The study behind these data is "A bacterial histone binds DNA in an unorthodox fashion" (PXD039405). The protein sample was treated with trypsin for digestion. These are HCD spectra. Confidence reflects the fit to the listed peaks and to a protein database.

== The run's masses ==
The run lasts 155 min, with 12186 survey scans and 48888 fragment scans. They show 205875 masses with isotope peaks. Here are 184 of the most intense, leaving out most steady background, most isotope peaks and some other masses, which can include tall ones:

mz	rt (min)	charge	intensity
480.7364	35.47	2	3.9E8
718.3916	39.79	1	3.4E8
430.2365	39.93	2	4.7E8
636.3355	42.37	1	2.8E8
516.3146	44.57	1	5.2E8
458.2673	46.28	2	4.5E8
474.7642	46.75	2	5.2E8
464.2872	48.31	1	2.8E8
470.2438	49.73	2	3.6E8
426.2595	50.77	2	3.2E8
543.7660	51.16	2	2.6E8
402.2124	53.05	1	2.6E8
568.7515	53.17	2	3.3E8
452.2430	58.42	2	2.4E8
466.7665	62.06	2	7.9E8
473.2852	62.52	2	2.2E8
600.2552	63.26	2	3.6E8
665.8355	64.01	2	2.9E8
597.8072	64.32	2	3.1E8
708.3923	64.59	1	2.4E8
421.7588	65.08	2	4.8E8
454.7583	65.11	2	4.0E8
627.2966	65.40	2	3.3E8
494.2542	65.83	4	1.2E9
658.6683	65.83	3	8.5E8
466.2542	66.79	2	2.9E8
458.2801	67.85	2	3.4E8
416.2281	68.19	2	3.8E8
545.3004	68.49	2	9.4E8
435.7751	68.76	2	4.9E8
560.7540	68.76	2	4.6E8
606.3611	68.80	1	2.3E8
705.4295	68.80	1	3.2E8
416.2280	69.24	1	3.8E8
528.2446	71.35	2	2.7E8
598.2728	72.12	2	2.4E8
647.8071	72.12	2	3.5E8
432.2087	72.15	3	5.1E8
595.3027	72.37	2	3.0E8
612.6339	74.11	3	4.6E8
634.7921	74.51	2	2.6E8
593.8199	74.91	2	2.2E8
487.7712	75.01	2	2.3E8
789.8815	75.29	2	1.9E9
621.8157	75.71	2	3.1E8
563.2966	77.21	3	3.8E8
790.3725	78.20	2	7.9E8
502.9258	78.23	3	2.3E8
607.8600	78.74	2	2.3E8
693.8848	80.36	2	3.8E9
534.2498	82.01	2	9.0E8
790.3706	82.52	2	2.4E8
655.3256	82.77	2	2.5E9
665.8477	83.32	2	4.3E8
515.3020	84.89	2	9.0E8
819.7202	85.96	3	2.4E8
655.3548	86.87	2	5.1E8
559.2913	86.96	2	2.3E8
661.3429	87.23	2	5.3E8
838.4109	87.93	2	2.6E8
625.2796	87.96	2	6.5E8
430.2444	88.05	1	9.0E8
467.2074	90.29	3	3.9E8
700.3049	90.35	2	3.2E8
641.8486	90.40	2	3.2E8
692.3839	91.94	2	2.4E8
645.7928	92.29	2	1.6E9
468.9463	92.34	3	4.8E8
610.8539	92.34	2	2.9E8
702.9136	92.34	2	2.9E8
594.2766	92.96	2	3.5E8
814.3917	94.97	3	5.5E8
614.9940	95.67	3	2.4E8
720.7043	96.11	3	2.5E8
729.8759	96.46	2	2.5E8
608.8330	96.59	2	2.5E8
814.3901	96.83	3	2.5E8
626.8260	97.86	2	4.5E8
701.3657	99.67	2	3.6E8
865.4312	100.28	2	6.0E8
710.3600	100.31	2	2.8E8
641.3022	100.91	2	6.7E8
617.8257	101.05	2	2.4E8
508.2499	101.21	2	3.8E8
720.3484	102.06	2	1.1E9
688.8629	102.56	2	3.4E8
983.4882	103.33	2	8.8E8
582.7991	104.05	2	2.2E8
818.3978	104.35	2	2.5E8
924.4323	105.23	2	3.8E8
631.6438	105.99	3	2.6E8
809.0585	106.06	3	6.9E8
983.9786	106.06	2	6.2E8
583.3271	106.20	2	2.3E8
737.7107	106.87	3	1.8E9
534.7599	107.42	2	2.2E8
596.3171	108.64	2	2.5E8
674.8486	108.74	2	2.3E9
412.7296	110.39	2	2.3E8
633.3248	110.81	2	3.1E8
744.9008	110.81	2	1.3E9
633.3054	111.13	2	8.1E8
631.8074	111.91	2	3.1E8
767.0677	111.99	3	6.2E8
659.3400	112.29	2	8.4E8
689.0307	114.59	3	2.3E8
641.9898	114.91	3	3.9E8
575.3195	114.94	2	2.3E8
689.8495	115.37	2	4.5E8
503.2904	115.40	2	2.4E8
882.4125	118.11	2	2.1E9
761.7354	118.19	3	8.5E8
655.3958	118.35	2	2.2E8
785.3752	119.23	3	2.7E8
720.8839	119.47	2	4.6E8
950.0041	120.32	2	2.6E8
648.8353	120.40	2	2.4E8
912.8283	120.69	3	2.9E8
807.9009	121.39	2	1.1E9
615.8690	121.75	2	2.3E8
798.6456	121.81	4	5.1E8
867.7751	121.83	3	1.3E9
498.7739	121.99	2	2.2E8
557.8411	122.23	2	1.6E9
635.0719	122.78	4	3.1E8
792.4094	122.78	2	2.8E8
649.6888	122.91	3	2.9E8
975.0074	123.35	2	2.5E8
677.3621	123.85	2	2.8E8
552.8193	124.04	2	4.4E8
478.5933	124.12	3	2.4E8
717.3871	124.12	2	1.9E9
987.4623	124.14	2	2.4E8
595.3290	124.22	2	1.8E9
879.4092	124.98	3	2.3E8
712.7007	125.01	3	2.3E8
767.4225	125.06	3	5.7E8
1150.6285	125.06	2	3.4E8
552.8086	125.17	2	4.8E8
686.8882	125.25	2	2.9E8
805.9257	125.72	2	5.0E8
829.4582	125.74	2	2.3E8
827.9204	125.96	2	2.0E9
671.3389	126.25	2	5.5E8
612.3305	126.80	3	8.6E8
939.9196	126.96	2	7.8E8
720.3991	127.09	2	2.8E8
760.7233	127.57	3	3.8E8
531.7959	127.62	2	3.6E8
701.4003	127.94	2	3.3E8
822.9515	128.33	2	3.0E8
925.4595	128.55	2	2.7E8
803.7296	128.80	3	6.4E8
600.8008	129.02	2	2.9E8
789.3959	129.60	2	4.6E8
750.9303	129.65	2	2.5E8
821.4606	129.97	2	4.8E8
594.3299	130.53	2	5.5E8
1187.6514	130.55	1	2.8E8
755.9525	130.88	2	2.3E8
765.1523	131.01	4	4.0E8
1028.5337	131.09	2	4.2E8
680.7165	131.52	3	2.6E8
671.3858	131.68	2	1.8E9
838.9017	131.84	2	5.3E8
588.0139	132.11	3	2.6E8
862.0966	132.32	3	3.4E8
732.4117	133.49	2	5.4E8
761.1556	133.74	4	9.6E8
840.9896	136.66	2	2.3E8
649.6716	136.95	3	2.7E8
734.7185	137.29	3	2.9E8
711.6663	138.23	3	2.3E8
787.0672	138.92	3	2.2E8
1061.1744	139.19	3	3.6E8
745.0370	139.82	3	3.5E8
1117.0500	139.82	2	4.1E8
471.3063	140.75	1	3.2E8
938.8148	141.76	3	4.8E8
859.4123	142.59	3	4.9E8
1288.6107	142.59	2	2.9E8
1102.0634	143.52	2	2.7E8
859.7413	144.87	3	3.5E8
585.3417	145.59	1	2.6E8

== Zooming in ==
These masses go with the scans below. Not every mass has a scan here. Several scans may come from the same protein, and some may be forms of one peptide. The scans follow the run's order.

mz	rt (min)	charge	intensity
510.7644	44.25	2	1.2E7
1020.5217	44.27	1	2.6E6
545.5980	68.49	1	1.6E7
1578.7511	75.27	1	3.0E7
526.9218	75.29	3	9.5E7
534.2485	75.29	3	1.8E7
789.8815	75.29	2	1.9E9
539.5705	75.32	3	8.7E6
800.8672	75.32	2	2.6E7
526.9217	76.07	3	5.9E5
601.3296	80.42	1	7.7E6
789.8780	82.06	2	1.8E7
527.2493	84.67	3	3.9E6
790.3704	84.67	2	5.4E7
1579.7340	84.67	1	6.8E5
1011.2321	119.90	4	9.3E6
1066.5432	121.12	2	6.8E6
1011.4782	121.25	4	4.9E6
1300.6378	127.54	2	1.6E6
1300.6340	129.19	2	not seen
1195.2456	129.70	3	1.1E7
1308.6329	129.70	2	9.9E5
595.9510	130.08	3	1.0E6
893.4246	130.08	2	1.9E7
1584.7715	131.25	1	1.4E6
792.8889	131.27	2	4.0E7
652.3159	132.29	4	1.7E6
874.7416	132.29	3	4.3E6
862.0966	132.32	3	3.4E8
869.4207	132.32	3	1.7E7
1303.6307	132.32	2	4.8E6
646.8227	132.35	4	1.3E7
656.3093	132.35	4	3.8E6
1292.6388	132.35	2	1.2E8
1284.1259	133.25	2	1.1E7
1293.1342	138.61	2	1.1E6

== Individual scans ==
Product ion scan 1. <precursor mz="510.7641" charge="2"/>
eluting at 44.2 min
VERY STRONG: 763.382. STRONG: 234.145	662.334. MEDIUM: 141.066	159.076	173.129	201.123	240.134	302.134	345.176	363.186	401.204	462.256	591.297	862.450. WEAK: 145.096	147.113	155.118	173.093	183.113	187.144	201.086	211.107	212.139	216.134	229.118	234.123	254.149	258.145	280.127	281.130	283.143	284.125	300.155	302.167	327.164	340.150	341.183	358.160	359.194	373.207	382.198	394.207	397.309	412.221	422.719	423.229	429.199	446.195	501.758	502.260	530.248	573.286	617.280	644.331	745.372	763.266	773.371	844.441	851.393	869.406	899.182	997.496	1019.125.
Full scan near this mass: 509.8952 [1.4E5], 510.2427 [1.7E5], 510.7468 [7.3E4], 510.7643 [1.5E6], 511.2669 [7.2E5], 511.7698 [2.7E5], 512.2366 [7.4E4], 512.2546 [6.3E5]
Peak identities: b2-H2O 141.066, internal TA-CO 145.096, y1 147.113, b2 159.076, internal TA 173.093, internal TV-CO 173.129, internal TV-H2O 183.113, internal AE 201.086, internal TV 201.123, internal EV-H2O 211.107, y2-H2O 216.134, internal EV 229.118, y2 234.145, b3-H2O 240.134, b3 258.145, internal TAE-H2O 284.125, internal AEV 300.155, internal TAE 302.134, internal EVE-H2O 340.150, b4-H2O 341.183, y3-H2O 345.176, internal EVE 358.160, b4 359.194, y3 363.186, internal TVTA 373.207, y7++ 382.198, internal VTAE 401.204, b5-H2O 412.221, y8-H2O++ 422.719, internal AEVE 429.199, y4 462.256, precursor-H2O++ 501.758, y5-H2O 573.286, y5 591.297, y6 662.334, y7-H2O 745.372, y7 763.382, y8-H2O 844.441, y8 862.450
Rank 1: GTVTAEVESK
Estimated confidence: 0.99
Other contenders: n/a
Source protein: Major outer membrane protein (Bd0427, Q6MQN4)

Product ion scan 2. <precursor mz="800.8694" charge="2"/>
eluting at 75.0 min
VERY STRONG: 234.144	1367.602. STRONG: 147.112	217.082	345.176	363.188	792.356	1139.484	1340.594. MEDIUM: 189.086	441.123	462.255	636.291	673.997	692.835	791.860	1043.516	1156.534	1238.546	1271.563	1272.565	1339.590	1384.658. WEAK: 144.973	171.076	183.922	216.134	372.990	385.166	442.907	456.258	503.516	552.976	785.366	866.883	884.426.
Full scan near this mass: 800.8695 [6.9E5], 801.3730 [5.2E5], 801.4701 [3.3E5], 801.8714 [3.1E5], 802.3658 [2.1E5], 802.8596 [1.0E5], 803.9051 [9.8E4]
Against scan 1, the neutral mass is about 580.21 Da heavier. The peaks in common include that scan's y1, y2, y3 and y4.
Peak identities: y1 147.112, a2 189.086, y2-H2O 216.134, b2 217.082, y2 234.144, y3-H2O 345.176, y3 363.188, y4 462.255, y12++ 636.291, y13++ 692.835, y7 785.366, precursor-H2O++ 791.860, precursor-NH3++ 792.356, y8 884.426, b11 1139.484, y11 1156.534, b12 1238.546, y12 1271.563, y12 iso1 1272.565, a13 1339.590, b13 1367.602, y13 1384.658
Rank 1: SELDNGTVTAEVESK with a sodium ion in place of a proton (+21.982 Da); the site is not settled
Estimated confidence: 0.90
Other contenders: n/a
Source protein: Major outer membrane protein (Bd0427, Q6MQN4)

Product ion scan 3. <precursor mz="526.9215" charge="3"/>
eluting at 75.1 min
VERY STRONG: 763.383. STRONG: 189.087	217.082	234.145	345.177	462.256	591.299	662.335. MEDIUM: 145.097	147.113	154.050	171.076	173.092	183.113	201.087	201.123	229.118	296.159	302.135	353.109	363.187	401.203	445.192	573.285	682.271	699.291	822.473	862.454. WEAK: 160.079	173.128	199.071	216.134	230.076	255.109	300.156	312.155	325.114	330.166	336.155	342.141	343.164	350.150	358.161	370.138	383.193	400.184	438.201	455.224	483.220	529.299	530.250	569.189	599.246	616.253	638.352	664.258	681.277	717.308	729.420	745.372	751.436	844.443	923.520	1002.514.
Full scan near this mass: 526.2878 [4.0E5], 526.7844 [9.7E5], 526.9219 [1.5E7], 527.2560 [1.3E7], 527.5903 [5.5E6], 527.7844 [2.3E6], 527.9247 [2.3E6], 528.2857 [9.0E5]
Compared with scan 2, this peptide measures about 21.98 Da lighter. Shared peaks include scan 2's b2, y1, y2, y3 and y4. Moved by the same mass: scan 2's y7 to 763.383, y8 to 862.454.
Peak identities: y1 147.113, y3-H2O++ 173.092, internal TV-CO 173.128, internal TV-H2O 183.113, a2 189.087, b2-H2O 199.071, internal AE 201.087, internal TV 201.123, y2-H2O 216.134, b2 217.082, internal LD 229.118, internal DN 230.076, y2 234.145, internal AEV 300.156, internal TAE 302.135, b3-H2O 312.155, b3 330.166, internal LDN 343.164, y3-H2O 345.177, internal ELD 358.161, y3 363.187, internal LDNG 400.184, internal VTAE 401.203, b4 445.192, y4 462.256, y5-H2O 573.285, y5 591.299, b6 616.253, y6 662.335, b7-H2O 699.291, b7 717.308, y7-H2O 745.372, y7 763.383, y8-H2O 844.443, y8 862.454, y10-H2O 1002.514
Rank 1: SELDNGTVTAEVESK
Estimated confidence: 0.99
Other contenders: n/a
Source protein: Major outer membrane protein (Bd0427, Q6MQN4)

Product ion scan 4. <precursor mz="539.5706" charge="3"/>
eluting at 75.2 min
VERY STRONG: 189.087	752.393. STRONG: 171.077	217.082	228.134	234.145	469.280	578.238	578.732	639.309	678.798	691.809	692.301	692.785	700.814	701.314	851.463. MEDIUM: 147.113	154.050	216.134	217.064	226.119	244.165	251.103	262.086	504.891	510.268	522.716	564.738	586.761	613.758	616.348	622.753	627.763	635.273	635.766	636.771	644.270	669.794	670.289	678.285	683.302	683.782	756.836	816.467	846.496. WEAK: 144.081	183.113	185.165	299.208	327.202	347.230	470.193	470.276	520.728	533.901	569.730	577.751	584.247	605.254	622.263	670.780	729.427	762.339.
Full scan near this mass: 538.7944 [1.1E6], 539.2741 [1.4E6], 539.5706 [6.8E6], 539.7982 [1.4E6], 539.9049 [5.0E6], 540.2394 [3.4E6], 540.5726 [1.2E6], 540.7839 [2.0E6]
Peak identities: nothing assigned
Rank 1: not identified

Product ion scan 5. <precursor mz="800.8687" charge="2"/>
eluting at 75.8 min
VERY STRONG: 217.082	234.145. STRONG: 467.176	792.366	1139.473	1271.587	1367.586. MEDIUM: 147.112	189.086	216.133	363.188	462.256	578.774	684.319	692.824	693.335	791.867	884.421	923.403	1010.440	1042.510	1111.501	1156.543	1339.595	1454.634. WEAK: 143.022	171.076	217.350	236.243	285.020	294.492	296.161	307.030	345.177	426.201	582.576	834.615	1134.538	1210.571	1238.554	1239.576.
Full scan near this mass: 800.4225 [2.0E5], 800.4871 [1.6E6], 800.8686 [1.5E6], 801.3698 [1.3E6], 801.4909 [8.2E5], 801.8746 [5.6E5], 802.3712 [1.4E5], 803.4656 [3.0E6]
Same precursor as scan 2. Shared peaks include scan 2's y1, y2, y3, y4, y8, y11, y12 and y13++.
Peak identities: y1 147.112, a2 189.086, y2-H2O 216.133, b2 217.082, y2 234.145, y3-H2O 345.177, y3 363.188, y4 462.256, internal E(+21.98)VES 467.176, y11++ 578.774, y6 684.319, y13++ 692.824, precursor-H2O++ 791.867, precursor-NH3++ 792.366, y8 884.421, y10 1042.510, b11 1139.473, y11 1156.543, b12 1238.554, y12 1271.587, a13 1339.595, b13 1367.586, b14 1454.634
Rank 1: SELDNGTVTAEVESK, carrying a sodium ion in place of a proton (+21.982 Da) at an undetermined site
Estimated confidence: 0.90
Other contenders: n/a
Source protein: Major outer membrane protein (Bd0427, Q6MQN4)

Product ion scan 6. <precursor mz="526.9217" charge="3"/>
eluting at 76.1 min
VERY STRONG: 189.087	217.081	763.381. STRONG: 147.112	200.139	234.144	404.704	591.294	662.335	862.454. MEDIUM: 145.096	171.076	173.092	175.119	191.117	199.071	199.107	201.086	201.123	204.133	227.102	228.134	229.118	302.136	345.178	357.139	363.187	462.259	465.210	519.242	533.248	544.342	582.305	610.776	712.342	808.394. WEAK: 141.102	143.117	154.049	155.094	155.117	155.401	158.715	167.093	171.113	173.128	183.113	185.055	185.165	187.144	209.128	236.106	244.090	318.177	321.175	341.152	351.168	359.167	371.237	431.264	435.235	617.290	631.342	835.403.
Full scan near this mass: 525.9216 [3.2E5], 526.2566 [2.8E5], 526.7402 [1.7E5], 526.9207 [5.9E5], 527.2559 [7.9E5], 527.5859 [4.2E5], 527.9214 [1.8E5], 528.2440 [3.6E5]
The same precursor as scan 3. Shared peaks include that scan's y1, y2, y3, y4, y5, y6, y7 and y8.
Peak identities: y1 147.112, y3-H2O++ 173.092, internal TV-CO 173.128, internal TV-H2O 183.113, a2 189.087, b2-H2O 199.071, internal AE 201.086, internal TV 201.123, b2 217.081, internal LD 229.118, y2 234.144, internal TAE 302.136, y3-H2O 345.178, y3 363.187, y4 462.259, y5 591.294, y6 662.335, y7 763.381, y8 862.454
Rank 1: SELDNGTVTAEVESK
Estimated confidence: 0.99
Other contenders: n/a
Source protein: Major outer membrane protein (Bd0427, Q6MQN4)

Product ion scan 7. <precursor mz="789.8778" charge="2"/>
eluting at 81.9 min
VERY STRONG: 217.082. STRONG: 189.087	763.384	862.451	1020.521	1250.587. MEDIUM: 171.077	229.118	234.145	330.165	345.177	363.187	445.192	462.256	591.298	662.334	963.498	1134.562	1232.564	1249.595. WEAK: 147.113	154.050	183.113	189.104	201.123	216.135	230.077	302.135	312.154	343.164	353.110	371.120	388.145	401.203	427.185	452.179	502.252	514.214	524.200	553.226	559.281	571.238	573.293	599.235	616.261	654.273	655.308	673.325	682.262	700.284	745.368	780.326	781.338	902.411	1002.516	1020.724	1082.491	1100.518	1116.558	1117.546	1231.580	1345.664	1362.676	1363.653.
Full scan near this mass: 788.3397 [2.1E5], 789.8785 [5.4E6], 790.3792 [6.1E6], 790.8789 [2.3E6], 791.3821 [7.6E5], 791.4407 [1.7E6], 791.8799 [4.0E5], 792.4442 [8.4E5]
The same neutral mass as scan 3, at another charge, but 7 min later. Shared peaks include scan 3's y1, y2, y3, y4, y5, y6, y7 and y8.
Peak identities: y1 147.113, internal TV-H2O 183.113, a2 189.087, internal TV 201.123, y2-H2O 216.135, b2 217.082, internal LD 229.118, internal DN 230.077, y2 234.145, internal TAE 302.135, b3-H2O 312.154, b3 330.165, internal LDN 343.164, y3-H2O 345.177, y3 363.187, internal DNGT 388.145, internal VTAE 401.203, b4-H2O 427.185, b4 445.192, y4 462.256, y10-NH3++ 502.252, y5-H2O 573.293, y5 591.298, b6-NH3 599.235, b6 616.261, y6 662.334, y13-NH3++ 673.325, b7-NH3 700.284, y7-H2O 745.368, y7 763.384, y8 862.451, y9 963.498, y10-H2O 1002.516, y10 1020.521, y11-H2O 1116.558, y11-NH3 1117.546, y11 1134.562, y12-H2O 1231.580, y12-NH3 1232.564, y12 1249.595, y13 1362.676
Rank 1: SELDNGTVTAEVESK
Estimated confidence: 0.99
Other contenders: n/a
Source protein: Major outer membrane protein (Bd0427, Q6MQN4)

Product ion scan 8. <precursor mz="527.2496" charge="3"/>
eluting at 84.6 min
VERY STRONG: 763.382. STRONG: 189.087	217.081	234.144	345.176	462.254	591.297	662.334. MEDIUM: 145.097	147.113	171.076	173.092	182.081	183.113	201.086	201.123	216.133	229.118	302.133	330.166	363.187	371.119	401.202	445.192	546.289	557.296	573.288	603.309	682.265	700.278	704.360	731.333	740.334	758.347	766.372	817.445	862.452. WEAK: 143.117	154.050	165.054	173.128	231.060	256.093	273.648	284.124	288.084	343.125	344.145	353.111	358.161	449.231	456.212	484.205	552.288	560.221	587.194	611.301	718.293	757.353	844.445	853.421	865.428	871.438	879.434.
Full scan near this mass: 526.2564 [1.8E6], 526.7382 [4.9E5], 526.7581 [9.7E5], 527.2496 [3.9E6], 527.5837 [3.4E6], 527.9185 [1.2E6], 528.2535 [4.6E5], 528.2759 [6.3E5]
Relative to scan 6, this peptide measures about 0.98 Da heavier. Recurring here: that scan's y1, y2, y3, y4, y5, y6, y7 and y8.
Peak identities: y1 147.113, y3-H2O++ 173.092, internal TV-CO 173.128, internal TV-H2O 183.113, a2 189.087, internal AE 201.086, internal TV 201.123, y2-H2O 216.133, b2 217.081, internal LD 229.118, internal DN(+0.98) 231.060, y2 234.144, internal TAE-H2O 284.124, internal DN(+0.98)G 288.084, internal TAE 302.133, b3 330.166, internal LDN(+0.98) 344.145, y3-H2O 345.176, internal ELD 358.161, y3 363.187, internal VTAE 401.202, b4 445.192, y4 462.254, b5 560.221, y5-H2O 573.288, y5 591.297, y6 662.334, b7-H2O 700.278, b7 718.293, y7 763.382, y8-H2O 844.445, y8 862.452
Rank 1: SELDN(+0.98)GTVTAEVESK
Estimated confidence: 0.98
Other contenders: n/a
Source protein: Major outer membrane protein (Bd0427, Q6MQN4)

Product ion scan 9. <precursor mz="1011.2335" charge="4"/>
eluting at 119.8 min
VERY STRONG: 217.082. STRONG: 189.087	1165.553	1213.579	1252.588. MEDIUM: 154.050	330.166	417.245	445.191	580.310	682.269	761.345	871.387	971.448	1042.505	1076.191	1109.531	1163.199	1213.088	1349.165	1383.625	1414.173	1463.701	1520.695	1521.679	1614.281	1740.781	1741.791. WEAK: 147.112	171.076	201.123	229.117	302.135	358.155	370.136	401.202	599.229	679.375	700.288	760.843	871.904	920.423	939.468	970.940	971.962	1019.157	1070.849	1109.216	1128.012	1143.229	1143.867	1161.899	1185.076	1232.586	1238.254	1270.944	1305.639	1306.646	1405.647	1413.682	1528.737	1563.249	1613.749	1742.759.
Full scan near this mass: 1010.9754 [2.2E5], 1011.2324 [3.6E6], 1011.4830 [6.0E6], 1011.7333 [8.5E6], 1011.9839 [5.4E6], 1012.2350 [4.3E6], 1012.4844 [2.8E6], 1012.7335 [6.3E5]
Against scan 3, this peptide measures about 2463.16 Da heavier. Shared peaks include scan 3's b2, b3, b4 and y1.
Peak identities: y1 147.112, a2 189.087, internal TV 201.123, b2 217.082, internal LD 229.117, internal TAE 302.135, b3 330.166, internal VTAE 401.202, y4 417.245, b4 445.191, y5 580.310, b6-NH3 599.229, y6 679.375, b7-NH3 700.288, y13++ 760.843, y13++ iso1 761.345, y16++ 920.423, y8 939.468, y17++ 970.940, b10-NH3 971.448, y28+++ 1042.505, y29+++ 1076.191, y30+++ 1109.216, y20++ 1128.012, y32+++ 1161.899, y10 1165.553, y22++ 1213.088, y22++ iso1 1213.579, y34+++ 1238.254, y11 1252.588, y23++ 1305.639, y24++ 1349.165, y12 1383.625, y25++ 1413.682, y25++ iso1 1414.173, y13 1520.695, y28++ 1563.249, y29++ 1613.749, y15 1740.781, y15 iso1 1741.791
Rank 1: SELDNGTVTAEVESK(+57.02)GLTNVTVGYHMSPEMEVYGNVK
Estimated confidence: 0.70
Other contenders: n/a
Source protein: Major outer membrane protein (Bd0427, Q6MQN4), if the peptide is right

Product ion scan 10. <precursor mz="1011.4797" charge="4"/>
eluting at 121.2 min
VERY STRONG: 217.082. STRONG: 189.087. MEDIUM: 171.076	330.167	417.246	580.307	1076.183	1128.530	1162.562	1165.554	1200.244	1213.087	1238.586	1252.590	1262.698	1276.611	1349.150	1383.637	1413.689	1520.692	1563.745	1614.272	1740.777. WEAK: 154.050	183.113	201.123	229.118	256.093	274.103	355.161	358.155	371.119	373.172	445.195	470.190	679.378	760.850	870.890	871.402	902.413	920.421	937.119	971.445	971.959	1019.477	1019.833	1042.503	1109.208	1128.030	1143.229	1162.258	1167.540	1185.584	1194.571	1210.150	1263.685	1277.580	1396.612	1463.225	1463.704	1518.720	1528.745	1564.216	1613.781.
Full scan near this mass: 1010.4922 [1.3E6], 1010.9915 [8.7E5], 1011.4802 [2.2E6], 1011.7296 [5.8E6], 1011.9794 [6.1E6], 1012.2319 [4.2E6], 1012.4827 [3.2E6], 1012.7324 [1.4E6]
Relative to scan 3, the neutral mass is about 2464.15 Da heavier. Shared peaks include scan 3's b2, b3 and b4.
Peak identities: internal TV-H2O 183.113, a2 189.087, internal TV 201.123, b2 217.082, internal LD 229.118, b3 330.167, y4 417.246, b4 445.195, y5 580.307, y6 679.378, y13++ 760.850, y15++ 870.890, y16++ 920.421, y20++ 1128.030, y20++ iso1 1128.530, y31+++ 1143.229, y10 1165.554, y33+++ 1200.244, y22++ 1213.087, y34+++ 1238.586, y11 1252.590, y12 1383.637, y26++ 1463.704, y13 1520.692, y28++ 1563.745, y29++ 1614.272, y15 1740.777
Rank 1: SELDNGTVTAEVESK(+58.01)GLTNVTVGYHMSPEMEVYGNVK
Estimated confidence: 0.70
Other contenders: n/a
Source protein: Major outer membrane protein (Bd0427, Q6MQN4), if the peptide is right

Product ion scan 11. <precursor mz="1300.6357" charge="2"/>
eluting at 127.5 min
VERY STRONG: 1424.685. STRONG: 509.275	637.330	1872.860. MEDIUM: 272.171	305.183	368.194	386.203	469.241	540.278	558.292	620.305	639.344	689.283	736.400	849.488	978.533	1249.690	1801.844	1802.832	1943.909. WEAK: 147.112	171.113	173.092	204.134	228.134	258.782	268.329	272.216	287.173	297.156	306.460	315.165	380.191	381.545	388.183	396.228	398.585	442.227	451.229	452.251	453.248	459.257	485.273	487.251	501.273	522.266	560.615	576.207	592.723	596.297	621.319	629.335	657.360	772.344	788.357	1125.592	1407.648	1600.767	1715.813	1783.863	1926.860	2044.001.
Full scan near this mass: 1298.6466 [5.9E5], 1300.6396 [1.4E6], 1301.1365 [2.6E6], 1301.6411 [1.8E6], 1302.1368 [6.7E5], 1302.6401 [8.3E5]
Peak identities: y1 147.112, internal VA 171.113, b2 173.092, y2 204.134, internal VQ 228.134, y3-H2O 287.173, y3 305.183, internal SAGV 315.165, b5 388.183, y4 452.251, a6 459.257, b6-H2O 469.241, b6 487.251, y5 509.275, b7-H2O 540.278, b7 558.292, y6-NH3 620.305, y6 637.330, b8-H2O 639.344, b8 657.360, y7 736.400, y8 849.488, y9 978.533, y10 1125.592, y12-H2O 1424.685, y14 1600.767, y16-H2O 1783.863, y16 1801.844, y17 1872.860, y18-NH3 1926.860, y18 1943.909
Rank 1: ATSAGVAVAASNGTW(+15.99)DFELVQGFTGK
Estimated confidence: 0.70
Other contenders: n/a
Source protein: Major outer membrane protein (Bd0427, Q6MQN4), if the peptide is right

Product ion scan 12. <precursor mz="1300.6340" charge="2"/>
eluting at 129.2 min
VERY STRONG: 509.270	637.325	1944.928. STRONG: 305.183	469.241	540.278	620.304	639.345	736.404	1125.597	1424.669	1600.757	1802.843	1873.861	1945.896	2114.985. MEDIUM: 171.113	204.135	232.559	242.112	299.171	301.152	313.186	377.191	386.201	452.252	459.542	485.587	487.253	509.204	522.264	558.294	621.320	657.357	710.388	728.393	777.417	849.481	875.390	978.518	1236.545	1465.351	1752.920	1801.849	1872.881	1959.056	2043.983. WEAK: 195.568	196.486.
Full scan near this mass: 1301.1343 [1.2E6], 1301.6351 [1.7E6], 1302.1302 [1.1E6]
Peak identities: internal VA 171.113, y2 204.135, b3-H2O 242.112, internal AGVA 299.171, y3 305.183, internal AVAA 313.186, y4 452.252, b6-H2O 469.241, b6 487.253, y5 509.270, b7-H2O 540.278, b7 558.294, y6-NH3 620.304, y6 637.325, b8-H2O 639.345, b8 657.357, b9-H2O 710.388, b9 728.393, y7 736.404, y8 849.481, y9 978.518, y10 1125.597, y12-H2O 1424.669, y14 1600.757, y16 1801.849, y17 1872.881, b20-H2O 1945.896
Rank 1: ATSAGVAVAASNGTW(+15.99)DFELVQGFTGK
Estimated confidence: 0.70
Other contenders: n/a
Source protein: Major outer membrane protein (Bd0427, Q6MQN4), if the peptide is right

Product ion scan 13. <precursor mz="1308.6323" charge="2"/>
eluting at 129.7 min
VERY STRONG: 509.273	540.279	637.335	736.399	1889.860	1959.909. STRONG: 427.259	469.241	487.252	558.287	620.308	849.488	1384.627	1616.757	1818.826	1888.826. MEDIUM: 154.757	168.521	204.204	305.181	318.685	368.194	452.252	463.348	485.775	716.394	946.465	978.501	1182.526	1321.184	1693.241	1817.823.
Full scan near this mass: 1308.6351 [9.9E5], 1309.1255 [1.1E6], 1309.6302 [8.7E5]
Peak identities: y3 305.181, y4 452.252, b6-H2O 469.241, b6 487.252, y5 509.273, b7-H2O 540.279, b7 558.287, y6-NH3 620.308, y6 637.335, y7 736.399, y8 849.488, y14 1616.757, y16 1817.823, y16 iso1 1818.826, y18 1959.909
Rank 1: ATSAGVAVAASNGTW(+31.99)DFELVQGFTGK
Estimated confidence: 0.35
Other contenders: n/a
Source protein: Major outer membrane protein (Bd0427, Q6MQN4), if the peptide is right

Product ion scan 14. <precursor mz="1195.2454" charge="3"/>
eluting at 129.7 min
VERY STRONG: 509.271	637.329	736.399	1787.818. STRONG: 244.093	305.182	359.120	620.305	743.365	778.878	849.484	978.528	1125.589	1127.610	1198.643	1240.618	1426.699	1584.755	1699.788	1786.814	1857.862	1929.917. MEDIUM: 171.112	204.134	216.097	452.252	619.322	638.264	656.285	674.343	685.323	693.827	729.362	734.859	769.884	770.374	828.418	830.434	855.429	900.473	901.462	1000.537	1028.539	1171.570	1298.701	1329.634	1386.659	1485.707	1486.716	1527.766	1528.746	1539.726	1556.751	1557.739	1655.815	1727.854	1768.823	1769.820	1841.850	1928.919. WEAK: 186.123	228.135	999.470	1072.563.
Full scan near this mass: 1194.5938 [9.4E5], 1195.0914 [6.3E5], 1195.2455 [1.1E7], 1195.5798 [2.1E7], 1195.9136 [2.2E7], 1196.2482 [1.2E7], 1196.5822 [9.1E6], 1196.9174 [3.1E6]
Peak identities: internal VA 171.112, y2-H2O 186.123, y2 204.134, a2 216.097, internal VQ 228.135, b2 244.093, y3 305.182, b3 359.120, y4 452.252, y5 509.271, y6-H2O 619.322, y6-NH3 620.305, y6 637.329, b6 656.285, b14-H2O++ 685.323, y7 736.399, b16-H2O++ 770.374, y8 849.484, b18-H2O++ 855.429, y9 978.528, y10 1125.589, y11 1240.618, y12 1426.699, b15 1486.716, b16-H2O 1539.726, b16 1557.739, y14 1584.755, b18 1727.854, y16-NH3 1768.823, y16-NH3 iso1 1769.820
Rank 1: NEDPTVGTK(+58.01)ATSAGVAVAASNGTWDFELVQGFTGK
Estimated confidence: 0.55
Other contenders: n/a
Source protein: Major outer membrane protein (Bd0427, Q6MQN4), if the peptide is right

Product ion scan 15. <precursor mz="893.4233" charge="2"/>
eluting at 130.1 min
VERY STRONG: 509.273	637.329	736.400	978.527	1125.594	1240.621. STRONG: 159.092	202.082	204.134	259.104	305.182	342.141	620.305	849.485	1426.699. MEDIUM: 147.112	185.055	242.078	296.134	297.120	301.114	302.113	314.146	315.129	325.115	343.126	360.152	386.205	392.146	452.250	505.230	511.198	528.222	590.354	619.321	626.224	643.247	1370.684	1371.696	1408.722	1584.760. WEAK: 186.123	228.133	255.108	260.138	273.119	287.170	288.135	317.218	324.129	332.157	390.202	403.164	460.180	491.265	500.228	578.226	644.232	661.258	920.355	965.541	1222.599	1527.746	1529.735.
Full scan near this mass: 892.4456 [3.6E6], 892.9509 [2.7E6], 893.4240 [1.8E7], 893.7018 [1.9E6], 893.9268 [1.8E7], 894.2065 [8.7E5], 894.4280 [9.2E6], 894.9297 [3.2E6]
Peak identities: y1 147.112, imm(W) 159.092, b2-NH3 185.055, y2-H2O 186.123, b2 202.082, y2 204.134, internal VQ 228.133, b3-NH3 242.078, internal NGT-H2O 255.108, b3 259.104, internal TW-CO 260.138, internal NGT 273.119, y3-H2O 287.170, internal TW 288.135, internal WD 302.113, y3 305.182, a4 332.157, b4-H2O 342.141, b4-NH3 343.126, b4 360.152, internal FEL 390.202, internal DFE 392.146, internal TWD 403.164, y4 452.250, internal GTWD 460.180, y5-H2O 491.265, internal DFEL 505.230, y5 509.273, b5-H2O 528.222, internal WDFE 578.226, y6-H2O 619.321, y6-NH3 620.305, y6 637.329, b6-H2O 643.247, b6-NH3 644.232, b6 661.258, y7 736.400, y8 849.485, y9 978.527, y10 1125.594, y11 1240.621, y12 1426.699, y13 1527.746, y14 1584.760
Rank 1: SNGTWDFELVQGFTGK
Estimated confidence: 0.99
Other contenders: n/a
Source protein: Major outer membrane protein (Bd0427, Q6MQN4)

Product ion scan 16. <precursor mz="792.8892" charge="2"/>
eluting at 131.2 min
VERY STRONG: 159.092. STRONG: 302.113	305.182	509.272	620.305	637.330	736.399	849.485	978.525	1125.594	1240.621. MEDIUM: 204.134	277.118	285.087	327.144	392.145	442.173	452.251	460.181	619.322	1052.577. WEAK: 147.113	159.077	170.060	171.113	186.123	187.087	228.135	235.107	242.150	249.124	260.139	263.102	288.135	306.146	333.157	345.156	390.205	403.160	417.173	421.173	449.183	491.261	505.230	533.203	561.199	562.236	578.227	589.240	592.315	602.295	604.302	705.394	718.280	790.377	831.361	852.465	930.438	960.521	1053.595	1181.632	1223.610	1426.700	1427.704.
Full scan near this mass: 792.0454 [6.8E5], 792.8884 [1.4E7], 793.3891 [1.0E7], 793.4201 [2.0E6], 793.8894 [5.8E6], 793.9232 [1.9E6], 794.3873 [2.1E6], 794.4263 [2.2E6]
Against scan 15, this peptide measures about 201.07 Da lighter. Shared peaks include that scan's y5, y6, y7, y8, y9, y10, y11 and y12. Shifted by that mass: that scan's b6 to 460.181 (b4 here).
Peak identities: y1 147.113, b2 159.077, imm(W) 159.092, y2-H2O 186.123, y2 204.134, internal VQ 228.135, internal DF-CO 235.107, internal FT 249.124, internal TW-CO 260.139, internal DF 263.102, internal FE 277.118, internal TW 288.135, internal WD 302.113, y3 305.182, internal GFT 306.146, b3-H2O 327.144, internal QGF 333.157, b3 345.156, internal FEL 390.205, internal DFE 392.145, internal TWD 403.160, b4-H2O 442.173, internal WDF 449.183, y4 452.251, b4 460.181, y5-H2O 491.261, internal DFEL 505.230, y5 509.272, internal WDFE 578.227, b5-H2O 589.240, y6-H2O 619.322, y6-NH3 620.305, y6 637.330, b6-H2O 718.280, y7 736.399, b7-H2O 831.361, y8 849.485, b8-H2O 930.438, y9-H2O 960.521, y9 978.525, y10 1125.594, y11 1240.621, y12 1426.700, y12 iso1 1427.704
Rank 1: GTWDFELVQGFTGK
Estimated confidence: 0.99
Other contenders: n/a
Source protein: Major outer membrane protein (Bd0427, Q6MQN4)

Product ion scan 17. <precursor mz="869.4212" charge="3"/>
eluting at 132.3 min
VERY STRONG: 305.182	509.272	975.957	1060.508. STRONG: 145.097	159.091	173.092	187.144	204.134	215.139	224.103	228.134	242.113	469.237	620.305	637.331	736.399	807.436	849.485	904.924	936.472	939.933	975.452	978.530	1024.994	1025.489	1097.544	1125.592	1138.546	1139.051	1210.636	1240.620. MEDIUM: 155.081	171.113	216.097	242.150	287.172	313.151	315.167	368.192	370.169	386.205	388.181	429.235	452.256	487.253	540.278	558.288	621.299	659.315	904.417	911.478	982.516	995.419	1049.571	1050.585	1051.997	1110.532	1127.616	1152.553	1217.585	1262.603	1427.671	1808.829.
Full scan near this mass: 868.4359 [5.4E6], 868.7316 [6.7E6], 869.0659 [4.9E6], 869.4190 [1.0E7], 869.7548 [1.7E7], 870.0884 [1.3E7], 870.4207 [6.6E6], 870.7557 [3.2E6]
Against scan 15, the neutral mass is about 820.41 Da heavier. Shared peaks include scan 15's y3, y4, y5, y6, y7, y8, y9 and y10.
Peak identities: a2 145.097, b2-H2O 155.081, imm(W) 159.091, internal VA 171.113, b2 173.092, y2 204.134, internal SAG 216.097, internal VQ 228.134, b3-H2O 242.113, internal AVA 242.150, y3-H2O 287.172, y3 305.182, b4-H2O 313.151, internal SAGV 315.167, b5-H2O 370.169, b5 388.181, y4 452.256, b6-H2O 469.237, b6 487.253, y5 509.272, b7-H2O 540.278, b7 558.288, y6-NH3 620.305, y6 637.331, y7 736.399, y8 849.485, y16++ 904.417, y16++ iso1 904.924, y17++ 939.933, y18++ 975.452, y18++ iso1 975.957, y9 978.530, y19++ 1024.994, y19++ iso1 1025.489, y20-NH3++ 1051.997, y20++ 1060.508, y10 1125.592, y22++ 1138.546, y22++ iso1 1139.051, y24++ 1217.585, y11 1262.603
Rank 1: ATSAGVAVAASNGTWDFELVQGFTGK plus a sodium ion in place of a proton (+21.982 Da), site not determined
Estimated confidence: 0.90
Other contenders: n/a
Source protein: Major outer membrane protein (Bd0427, Q6MQN4)

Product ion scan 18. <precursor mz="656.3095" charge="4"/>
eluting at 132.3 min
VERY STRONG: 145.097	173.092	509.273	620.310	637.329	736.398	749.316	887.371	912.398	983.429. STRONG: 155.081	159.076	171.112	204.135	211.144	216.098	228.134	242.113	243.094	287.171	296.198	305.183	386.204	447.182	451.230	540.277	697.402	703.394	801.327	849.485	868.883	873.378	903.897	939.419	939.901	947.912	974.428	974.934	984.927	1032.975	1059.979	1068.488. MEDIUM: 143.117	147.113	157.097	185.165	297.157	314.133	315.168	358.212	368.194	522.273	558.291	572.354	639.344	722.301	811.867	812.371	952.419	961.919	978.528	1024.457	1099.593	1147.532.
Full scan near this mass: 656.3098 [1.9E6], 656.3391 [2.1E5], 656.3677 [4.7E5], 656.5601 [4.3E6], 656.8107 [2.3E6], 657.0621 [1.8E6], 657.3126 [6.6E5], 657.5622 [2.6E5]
Against scan 17, the neutral mass is about 15.97 Da heavier. The peaks in common include scan 17's b7, y2, y3, y5, y6, y7, y8 and y9. Shifted by that mass, divided by the ion's charge: that scan's y16++ to 912.398, y17++ to 947.912, y18++ to 983.429, y19++ to 1032.975, y20++ to 1068.488.
Peak identities: internal VA-CO 143.117, a2 145.097, y1 147.113, b2-H2O 155.081, internal GV 157.097, internal SA 159.076, internal VA 171.112, b2 173.092, y2 204.135, internal SAG 216.098, internal VQ 228.134, b3-H2O 242.113, y3-H2O 287.171, y3 305.183, internal SAGV 315.168, y5 509.273, b7-H2O 540.277, b7 558.291, y6-NH3 620.310, y6 637.329, b8-H2O 639.344, y7 736.398, y14++ 811.867, y14++ iso1 812.371, y8 849.485, y15++ 868.883, y16-NH3++ 903.897, y16++ 912.398, y17++ 947.912, y18-H2O++ 974.428, y18-NH3++ 974.934, y9 978.528, y18++ 983.429, y19-NH3++ 1024.457, y19++ 1032.975, y20-NH3++ 1059.979, y20++ 1068.488
Rank 1: ATSAGVAVAASNGTWDFELVQGFTGK, carrying a calcium ion in place of two protons (+37.947 Da) at an undetermined site
Estimated confidence: 0.90
Other contenders: n/a
Source protein: Major outer membrane protein (Bd0427, Q6MQN4)

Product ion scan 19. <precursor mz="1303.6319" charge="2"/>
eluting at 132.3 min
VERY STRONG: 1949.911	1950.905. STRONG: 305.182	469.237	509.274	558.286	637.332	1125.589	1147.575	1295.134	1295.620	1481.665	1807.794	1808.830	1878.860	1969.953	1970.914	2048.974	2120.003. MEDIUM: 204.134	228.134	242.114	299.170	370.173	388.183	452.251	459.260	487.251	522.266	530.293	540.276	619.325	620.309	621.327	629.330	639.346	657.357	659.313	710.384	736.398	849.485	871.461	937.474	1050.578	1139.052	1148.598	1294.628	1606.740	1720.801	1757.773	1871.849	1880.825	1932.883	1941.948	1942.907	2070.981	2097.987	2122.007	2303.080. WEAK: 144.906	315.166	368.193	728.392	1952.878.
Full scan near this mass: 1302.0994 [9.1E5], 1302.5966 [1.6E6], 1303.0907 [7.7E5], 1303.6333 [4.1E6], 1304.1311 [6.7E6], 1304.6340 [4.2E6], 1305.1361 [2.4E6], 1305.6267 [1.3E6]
The same neutral mass as scan 17, at another charge and at about the same time. Recurring here: that scan's y2, y3, y4, y5, y6, y7, y8 and y10.
Peak identities: y2 204.134, internal VQ 228.134, b3-H2O 242.114, internal AGVA 299.170, y3 305.182, internal SAGV 315.166, b5-H2O 370.173, b5 388.183, y4 452.251, a6 459.260, b6-H2O 469.237, b6 487.251, y5 509.274, a7 530.293, b7-H2O 540.276, b7 558.286, y6-H2O 619.325, y6-NH3 620.309, y6 637.332, b8-H2O 639.346, b8 657.357, b9-H2O 710.384, b9 728.392, y7 736.398, y8 849.485, y10 1125.589, precursor-H2O++ 1294.628, precursor-NH3++ 1295.134, b16 1481.665, y14 1606.740, y15 1720.801, b18 1757.773, y17 1878.860, y18-NH3 1932.883, y18 1949.911, y18 iso1 1950.905, b20-NH3 1952.878, b20 1969.953, y19 2048.974, b21 2097.987, y20 2120.003
Rank 1: ATSAGVAVAASNGTWDFELVQGFTGK plus a sodium ion in place of a proton (+21.982 Da), site not determined
Estimated confidence: 0.90
Other contenders: n/a
Source protein: Major outer membrane protein (Bd0427, Q6MQN4)

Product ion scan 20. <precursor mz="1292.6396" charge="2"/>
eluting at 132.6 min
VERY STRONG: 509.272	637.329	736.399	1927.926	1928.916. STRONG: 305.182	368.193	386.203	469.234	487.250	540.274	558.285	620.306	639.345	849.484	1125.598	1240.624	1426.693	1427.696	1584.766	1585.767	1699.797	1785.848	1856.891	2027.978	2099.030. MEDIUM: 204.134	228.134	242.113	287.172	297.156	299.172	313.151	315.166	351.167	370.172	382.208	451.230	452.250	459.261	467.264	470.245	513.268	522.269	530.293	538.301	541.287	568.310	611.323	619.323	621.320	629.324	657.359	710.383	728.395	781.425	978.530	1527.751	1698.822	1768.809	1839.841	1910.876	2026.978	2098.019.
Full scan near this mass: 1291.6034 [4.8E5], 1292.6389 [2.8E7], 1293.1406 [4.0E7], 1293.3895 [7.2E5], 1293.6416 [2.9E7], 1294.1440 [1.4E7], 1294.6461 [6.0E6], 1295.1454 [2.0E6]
Relative to scan 17, the neutral mass is about 21.98 Da lighter. Recurring here: scan 17's y3, y4, y5, y6, y7, y8, y9 and y10. Shifted by that mass: scan 17's y11 to 1240.624.
Peak identities: y2 204.134, internal VQ 228.134, b3-H2O 242.113, y3-H2O 287.172, internal AGVA 299.172, y3 305.182, b4-H2O 313.151, internal SAGV 315.166, b5-H2O 370.172, y4 452.250, b6-H2O 469.234, b6 487.250, y5 509.272, a7 530.293, b7-H2O 540.274, b7 558.285, y6-H2O 619.323, y6-NH3 620.306, y6 637.329, b8-H2O 639.345, b8 657.359, b9-H2O 710.383, b9 728.395, y7 736.399, b10-H2O 781.425, y8 849.484, y9 978.530, y10 1125.598, y11 1240.624, y12 1426.693, y12 iso1 1427.696, y13 1527.751, y14 1584.766, y14 iso1 1585.767, y15 1698.822, y16-NH3 1768.809, y16 1785.848, y17-NH3 1839.841, y17 1856.891, y18-NH3 1910.876, y18 1927.926, y18 iso1 1928.916, y19 2026.978, y19 iso1 2027.978, y20 2098.019, y20 iso1 2099.030
Rank 1: ATSAGVAVAASNGTWDFELVQGFTGK
Estimated confidence: 0.99
Other contenders: n/a
Source protein: Major outer membrane protein (Bd0427, Q6MQN4)

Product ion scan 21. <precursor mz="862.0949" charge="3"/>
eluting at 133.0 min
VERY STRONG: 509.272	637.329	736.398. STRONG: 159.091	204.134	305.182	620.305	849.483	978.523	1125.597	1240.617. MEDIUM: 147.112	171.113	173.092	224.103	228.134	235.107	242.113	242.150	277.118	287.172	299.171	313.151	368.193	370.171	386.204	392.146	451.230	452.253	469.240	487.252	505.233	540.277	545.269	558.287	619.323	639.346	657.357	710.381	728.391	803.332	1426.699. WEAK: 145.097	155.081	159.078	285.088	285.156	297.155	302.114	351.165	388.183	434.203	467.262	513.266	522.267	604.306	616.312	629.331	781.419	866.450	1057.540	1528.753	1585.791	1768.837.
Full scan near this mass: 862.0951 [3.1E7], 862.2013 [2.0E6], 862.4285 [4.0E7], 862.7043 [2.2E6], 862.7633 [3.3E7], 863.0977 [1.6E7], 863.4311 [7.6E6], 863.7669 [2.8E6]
The same neutral mass as scan 20, in a different charge state and at about the same time. Shared peaks include scan 20's y5, y6, y7, y8, y9, y10, y11 and y12.
Peak identities: a2 145.097, y1 147.112, b2-H2O 155.081, internal SA 159.078, imm(W) 159.091, internal VA 171.113, b2 173.092, y2 204.134, internal VQ 228.134, b3-H2O 242.113, internal AVA 242.150, internal FE 277.118, internal VQG 285.156, y3-H2O 287.172, internal AGVA 299.171, internal WD 302.114, y3 305.182, b4-H2O 313.151, b5-H2O 370.171, b5 388.183, internal DFE 392.146, internal QGFT 434.203, y4 452.253, b6-H2O 469.240, b6 487.252, internal DFEL 505.233, y5 509.272, b7-H2O 540.277, b7 558.287, y6-H2O 619.323, y6-NH3 620.305, y6 637.329, b8-H2O 639.346, b8 657.357, b9-H2O 710.381, b9 728.391, y7 736.398, b10-H2O 781.419, y8 849.483, y9 978.523, y10 1125.597, y11 1240.617, y12 1426.699
Rank 1: ATSAGVAVAASNGTWDFELVQGFTGK
Estimated confidence: 0.99
Other contenders: n/a
Source protein: Major outer membrane protein (Bd0427, Q6MQN4)

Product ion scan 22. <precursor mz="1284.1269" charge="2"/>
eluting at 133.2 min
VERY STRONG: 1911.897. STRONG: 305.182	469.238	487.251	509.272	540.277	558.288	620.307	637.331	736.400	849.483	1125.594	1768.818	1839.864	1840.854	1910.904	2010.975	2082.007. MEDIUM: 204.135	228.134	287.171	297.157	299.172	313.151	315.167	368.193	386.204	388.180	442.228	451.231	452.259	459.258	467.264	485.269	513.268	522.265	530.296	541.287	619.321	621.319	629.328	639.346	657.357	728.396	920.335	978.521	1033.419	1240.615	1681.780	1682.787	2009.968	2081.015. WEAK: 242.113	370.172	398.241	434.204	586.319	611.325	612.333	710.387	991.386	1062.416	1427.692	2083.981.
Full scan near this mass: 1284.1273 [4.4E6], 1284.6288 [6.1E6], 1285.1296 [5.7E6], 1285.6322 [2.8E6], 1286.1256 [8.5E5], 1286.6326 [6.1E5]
Compared with scan 21, this peptide measures about 17.02 Da lighter. Shared peaks include that scan's y4, y5, y6, y7, y8, y9, y10 and y11.
Peak identities: y2 204.135, internal VQ 228.134, b3-H2O 242.113, y3-H2O 287.171, internal AGVA 299.172, y3 305.182, b4-H2O 313.151, internal SAGV 315.167, b5-H2O 370.172, b5 388.180, internal LVQG 398.241, internal QGFT 434.204, y4 452.259, a6 459.258, b6-H2O 469.238, b6 487.251, y5 509.272, a7 530.296, b7-H2O 540.277, b7 558.288, y6-H2O 619.321, y6-NH3 620.307, y6 637.331, b8-H2O 639.346, b8 657.357, b9-H2O 710.387, b9 728.396, y7 736.400, y8 849.483, y9 978.521, y10 1125.594, y11 1240.615, y15 1681.780, y15 iso1 1682.787, y16 1768.818, y17 1839.864, y17 iso1 1840.854, y18 1910.904, y18 iso1 1911.897, y19 2009.968, y19 iso1 2010.975, y20 2081.015, y20 iso1 2082.007
Rank 1: ATSAGVAVAASN(-17.03)GTWDFELVQGFTGK
Estimated confidence: 0.70
Other contenders: n/a
Source protein: Major outer membrane protein (Bd0427, Q6MQN4), if the peptide is right

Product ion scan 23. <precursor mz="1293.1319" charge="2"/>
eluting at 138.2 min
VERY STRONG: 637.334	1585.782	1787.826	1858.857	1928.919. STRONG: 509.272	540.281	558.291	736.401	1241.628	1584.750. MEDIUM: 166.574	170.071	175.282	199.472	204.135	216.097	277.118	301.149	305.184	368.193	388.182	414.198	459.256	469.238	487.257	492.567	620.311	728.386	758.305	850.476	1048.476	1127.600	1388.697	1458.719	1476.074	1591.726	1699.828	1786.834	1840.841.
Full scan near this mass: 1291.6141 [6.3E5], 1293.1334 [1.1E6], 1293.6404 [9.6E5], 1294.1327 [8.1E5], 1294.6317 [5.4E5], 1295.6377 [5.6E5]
Peak identities: nothing assigned
Rank 1: unknown

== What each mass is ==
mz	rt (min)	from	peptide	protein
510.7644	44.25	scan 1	GTVTAEVESK	Major outer membrane protein (Q6MQN4)
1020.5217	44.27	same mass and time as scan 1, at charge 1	GTVTAEVESK	Major outer membrane protein (Q6MQN4)
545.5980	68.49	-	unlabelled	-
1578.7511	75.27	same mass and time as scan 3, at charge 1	SELDNGTVTAEVESK	Major outer membrane protein (Q6MQN4)
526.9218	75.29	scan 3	SELDNGTVTAEVESK	Major outer membrane protein (Q6MQN4)
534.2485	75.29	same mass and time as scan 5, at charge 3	SELDNGTVTAEVESK + a sodium ion in place of a proton (+21.982 Da) (site open)	Major outer membrane protein (Q6MQN4)
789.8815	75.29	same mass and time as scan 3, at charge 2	SELDNGTVTAEVESK	Major outer membrane protein (Q6MQN4)
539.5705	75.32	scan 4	unlabelled	-
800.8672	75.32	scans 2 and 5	SELDNGTVTAEVESK and a sodium ion in place of a proton (+21.982 Da), position not fixed by the fragments	Major outer membrane protein (Q6MQN4)
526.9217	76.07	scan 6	SELDNGTVTAEVESK	Major outer membrane protein (Q6MQN4)
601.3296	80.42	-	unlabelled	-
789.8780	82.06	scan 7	SELDNGTVTAEVESK	Major outer membrane protein (Q6MQN4)
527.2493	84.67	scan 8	SELDN(+0.98)GTVTAEVESK	Major outer membrane protein (Q6MQN4)
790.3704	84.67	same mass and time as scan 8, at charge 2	SELDN(+0.98)GTVTAEVESK	Major outer membrane protein (Q6MQN4)
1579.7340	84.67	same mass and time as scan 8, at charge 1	SELDN(+0.98)GTVTAEVESK	Major outer membrane protein (Q6MQN4)
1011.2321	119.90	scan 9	SELDNGTVTAEVESK(+57.02)GLTNVTVGYHMSPEMEVYGNVK (uncertain)	Major outer membrane protein (Q6MQN4), if the peptide is right
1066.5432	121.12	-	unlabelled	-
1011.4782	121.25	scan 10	SELDNGTVTAEVESK(+58.01)GLTNVTVGYHMSPEMEVYGNVK (uncertain)	Major outer membrane protein (Q6MQN4), if the peptide is right
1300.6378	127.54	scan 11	ATSAGVAVAASNGTW(+15.99)DFELVQGFTGK (uncertain)	Major outer membrane protein (Q6MQN4), if the peptide is right
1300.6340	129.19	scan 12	ATSAGVAVAASNGTW(+15.99)DFELVQGFTGK (uncertain)	Major outer membrane protein (Q6MQN4), if the peptide is right
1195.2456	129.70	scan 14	NEDPTVGTK(+58.01)ATSAGVAVAASNGTWDFELVQGFTGK (uncertain)	Major outer membrane protein (Q6MQN4), if the peptide is right
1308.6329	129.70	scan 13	ATSAGVAVAASNGTW(+31.99)DFELVQGFTGK (only a guess)	Major outer membrane protein (Q6MQN4), if the peptide is right
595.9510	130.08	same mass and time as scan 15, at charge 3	SNGTWDFELVQGFTGK	Major outer membrane protein (Q6MQN4)
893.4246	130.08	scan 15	SNGTWDFELVQGFTGK	Major outer membrane protein (Q6MQN4)
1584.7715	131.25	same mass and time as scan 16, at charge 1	GTWDFELVQGFTGK	Major outer membrane protein (Q6MQN4)
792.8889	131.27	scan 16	GTWDFELVQGFTGK	Major outer membrane protein (Q6MQN4)
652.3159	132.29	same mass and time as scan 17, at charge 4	ATSAGVAVAASNGTWDFELVQGFTGK and a sodium ion in place of a proton (+21.982 Da), position not fixed by the fragments	Major outer membrane protein (Q6MQN4)
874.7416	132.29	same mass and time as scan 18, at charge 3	ATSAGVAVAASNGTWDFELVQGFTGK plus a calcium ion in place of two protons (+37.947 Da), site not determined	Major outer membrane protein (Q6MQN4)
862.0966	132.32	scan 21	ATSAGVAVAASNGTWDFELVQGFTGK	Major outer membrane protein (Q6MQN4)
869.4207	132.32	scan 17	ATSAGVAVAASNGTWDFELVQGFTGK plus a sodium ion in place of a proton (+21.982 Da), site not determined	Major outer membrane protein (Q6MQN4)
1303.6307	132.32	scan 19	ATSAGVAVAASNGTWDFELVQGFTGK with a sodium ion in place of a proton (+21.982 Da); the site is not settled	Major outer membrane protein (Q6MQN4)
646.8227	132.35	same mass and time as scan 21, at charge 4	ATSAGVAVAASNGTWDFELVQGFTGK	Major outer membrane protein (Q6MQN4)
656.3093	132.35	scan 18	ATSAGVAVAASNGTWDFELVQGFTGK + a calcium ion in place of two protons (+37.947 Da) (site open)	Major outer membrane protein (Q6MQN4)
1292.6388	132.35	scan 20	ATSAGVAVAASNGTWDFELVQGFTGK	Major outer membrane protein (Q6MQN4)
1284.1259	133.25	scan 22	ATSAGVAVAASN(-17.03)GTWDFELVQGFTGK (uncertain)	Major outer membrane protein (Q6MQN4), if the peptide is right
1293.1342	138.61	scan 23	unlabelled	-

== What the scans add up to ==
- Scans 1, 2, 3, 5, 6, 7, 8, 15, 16, 17, 18, 19, 20 and 21: 5 peptides of Major outer membrane protein (Bd0427, Q6MQN4). These scans cover residues 150-190 of its 353 residues. Scans 9, 10, 11, 12, 13, 14 and 22 may belong here too.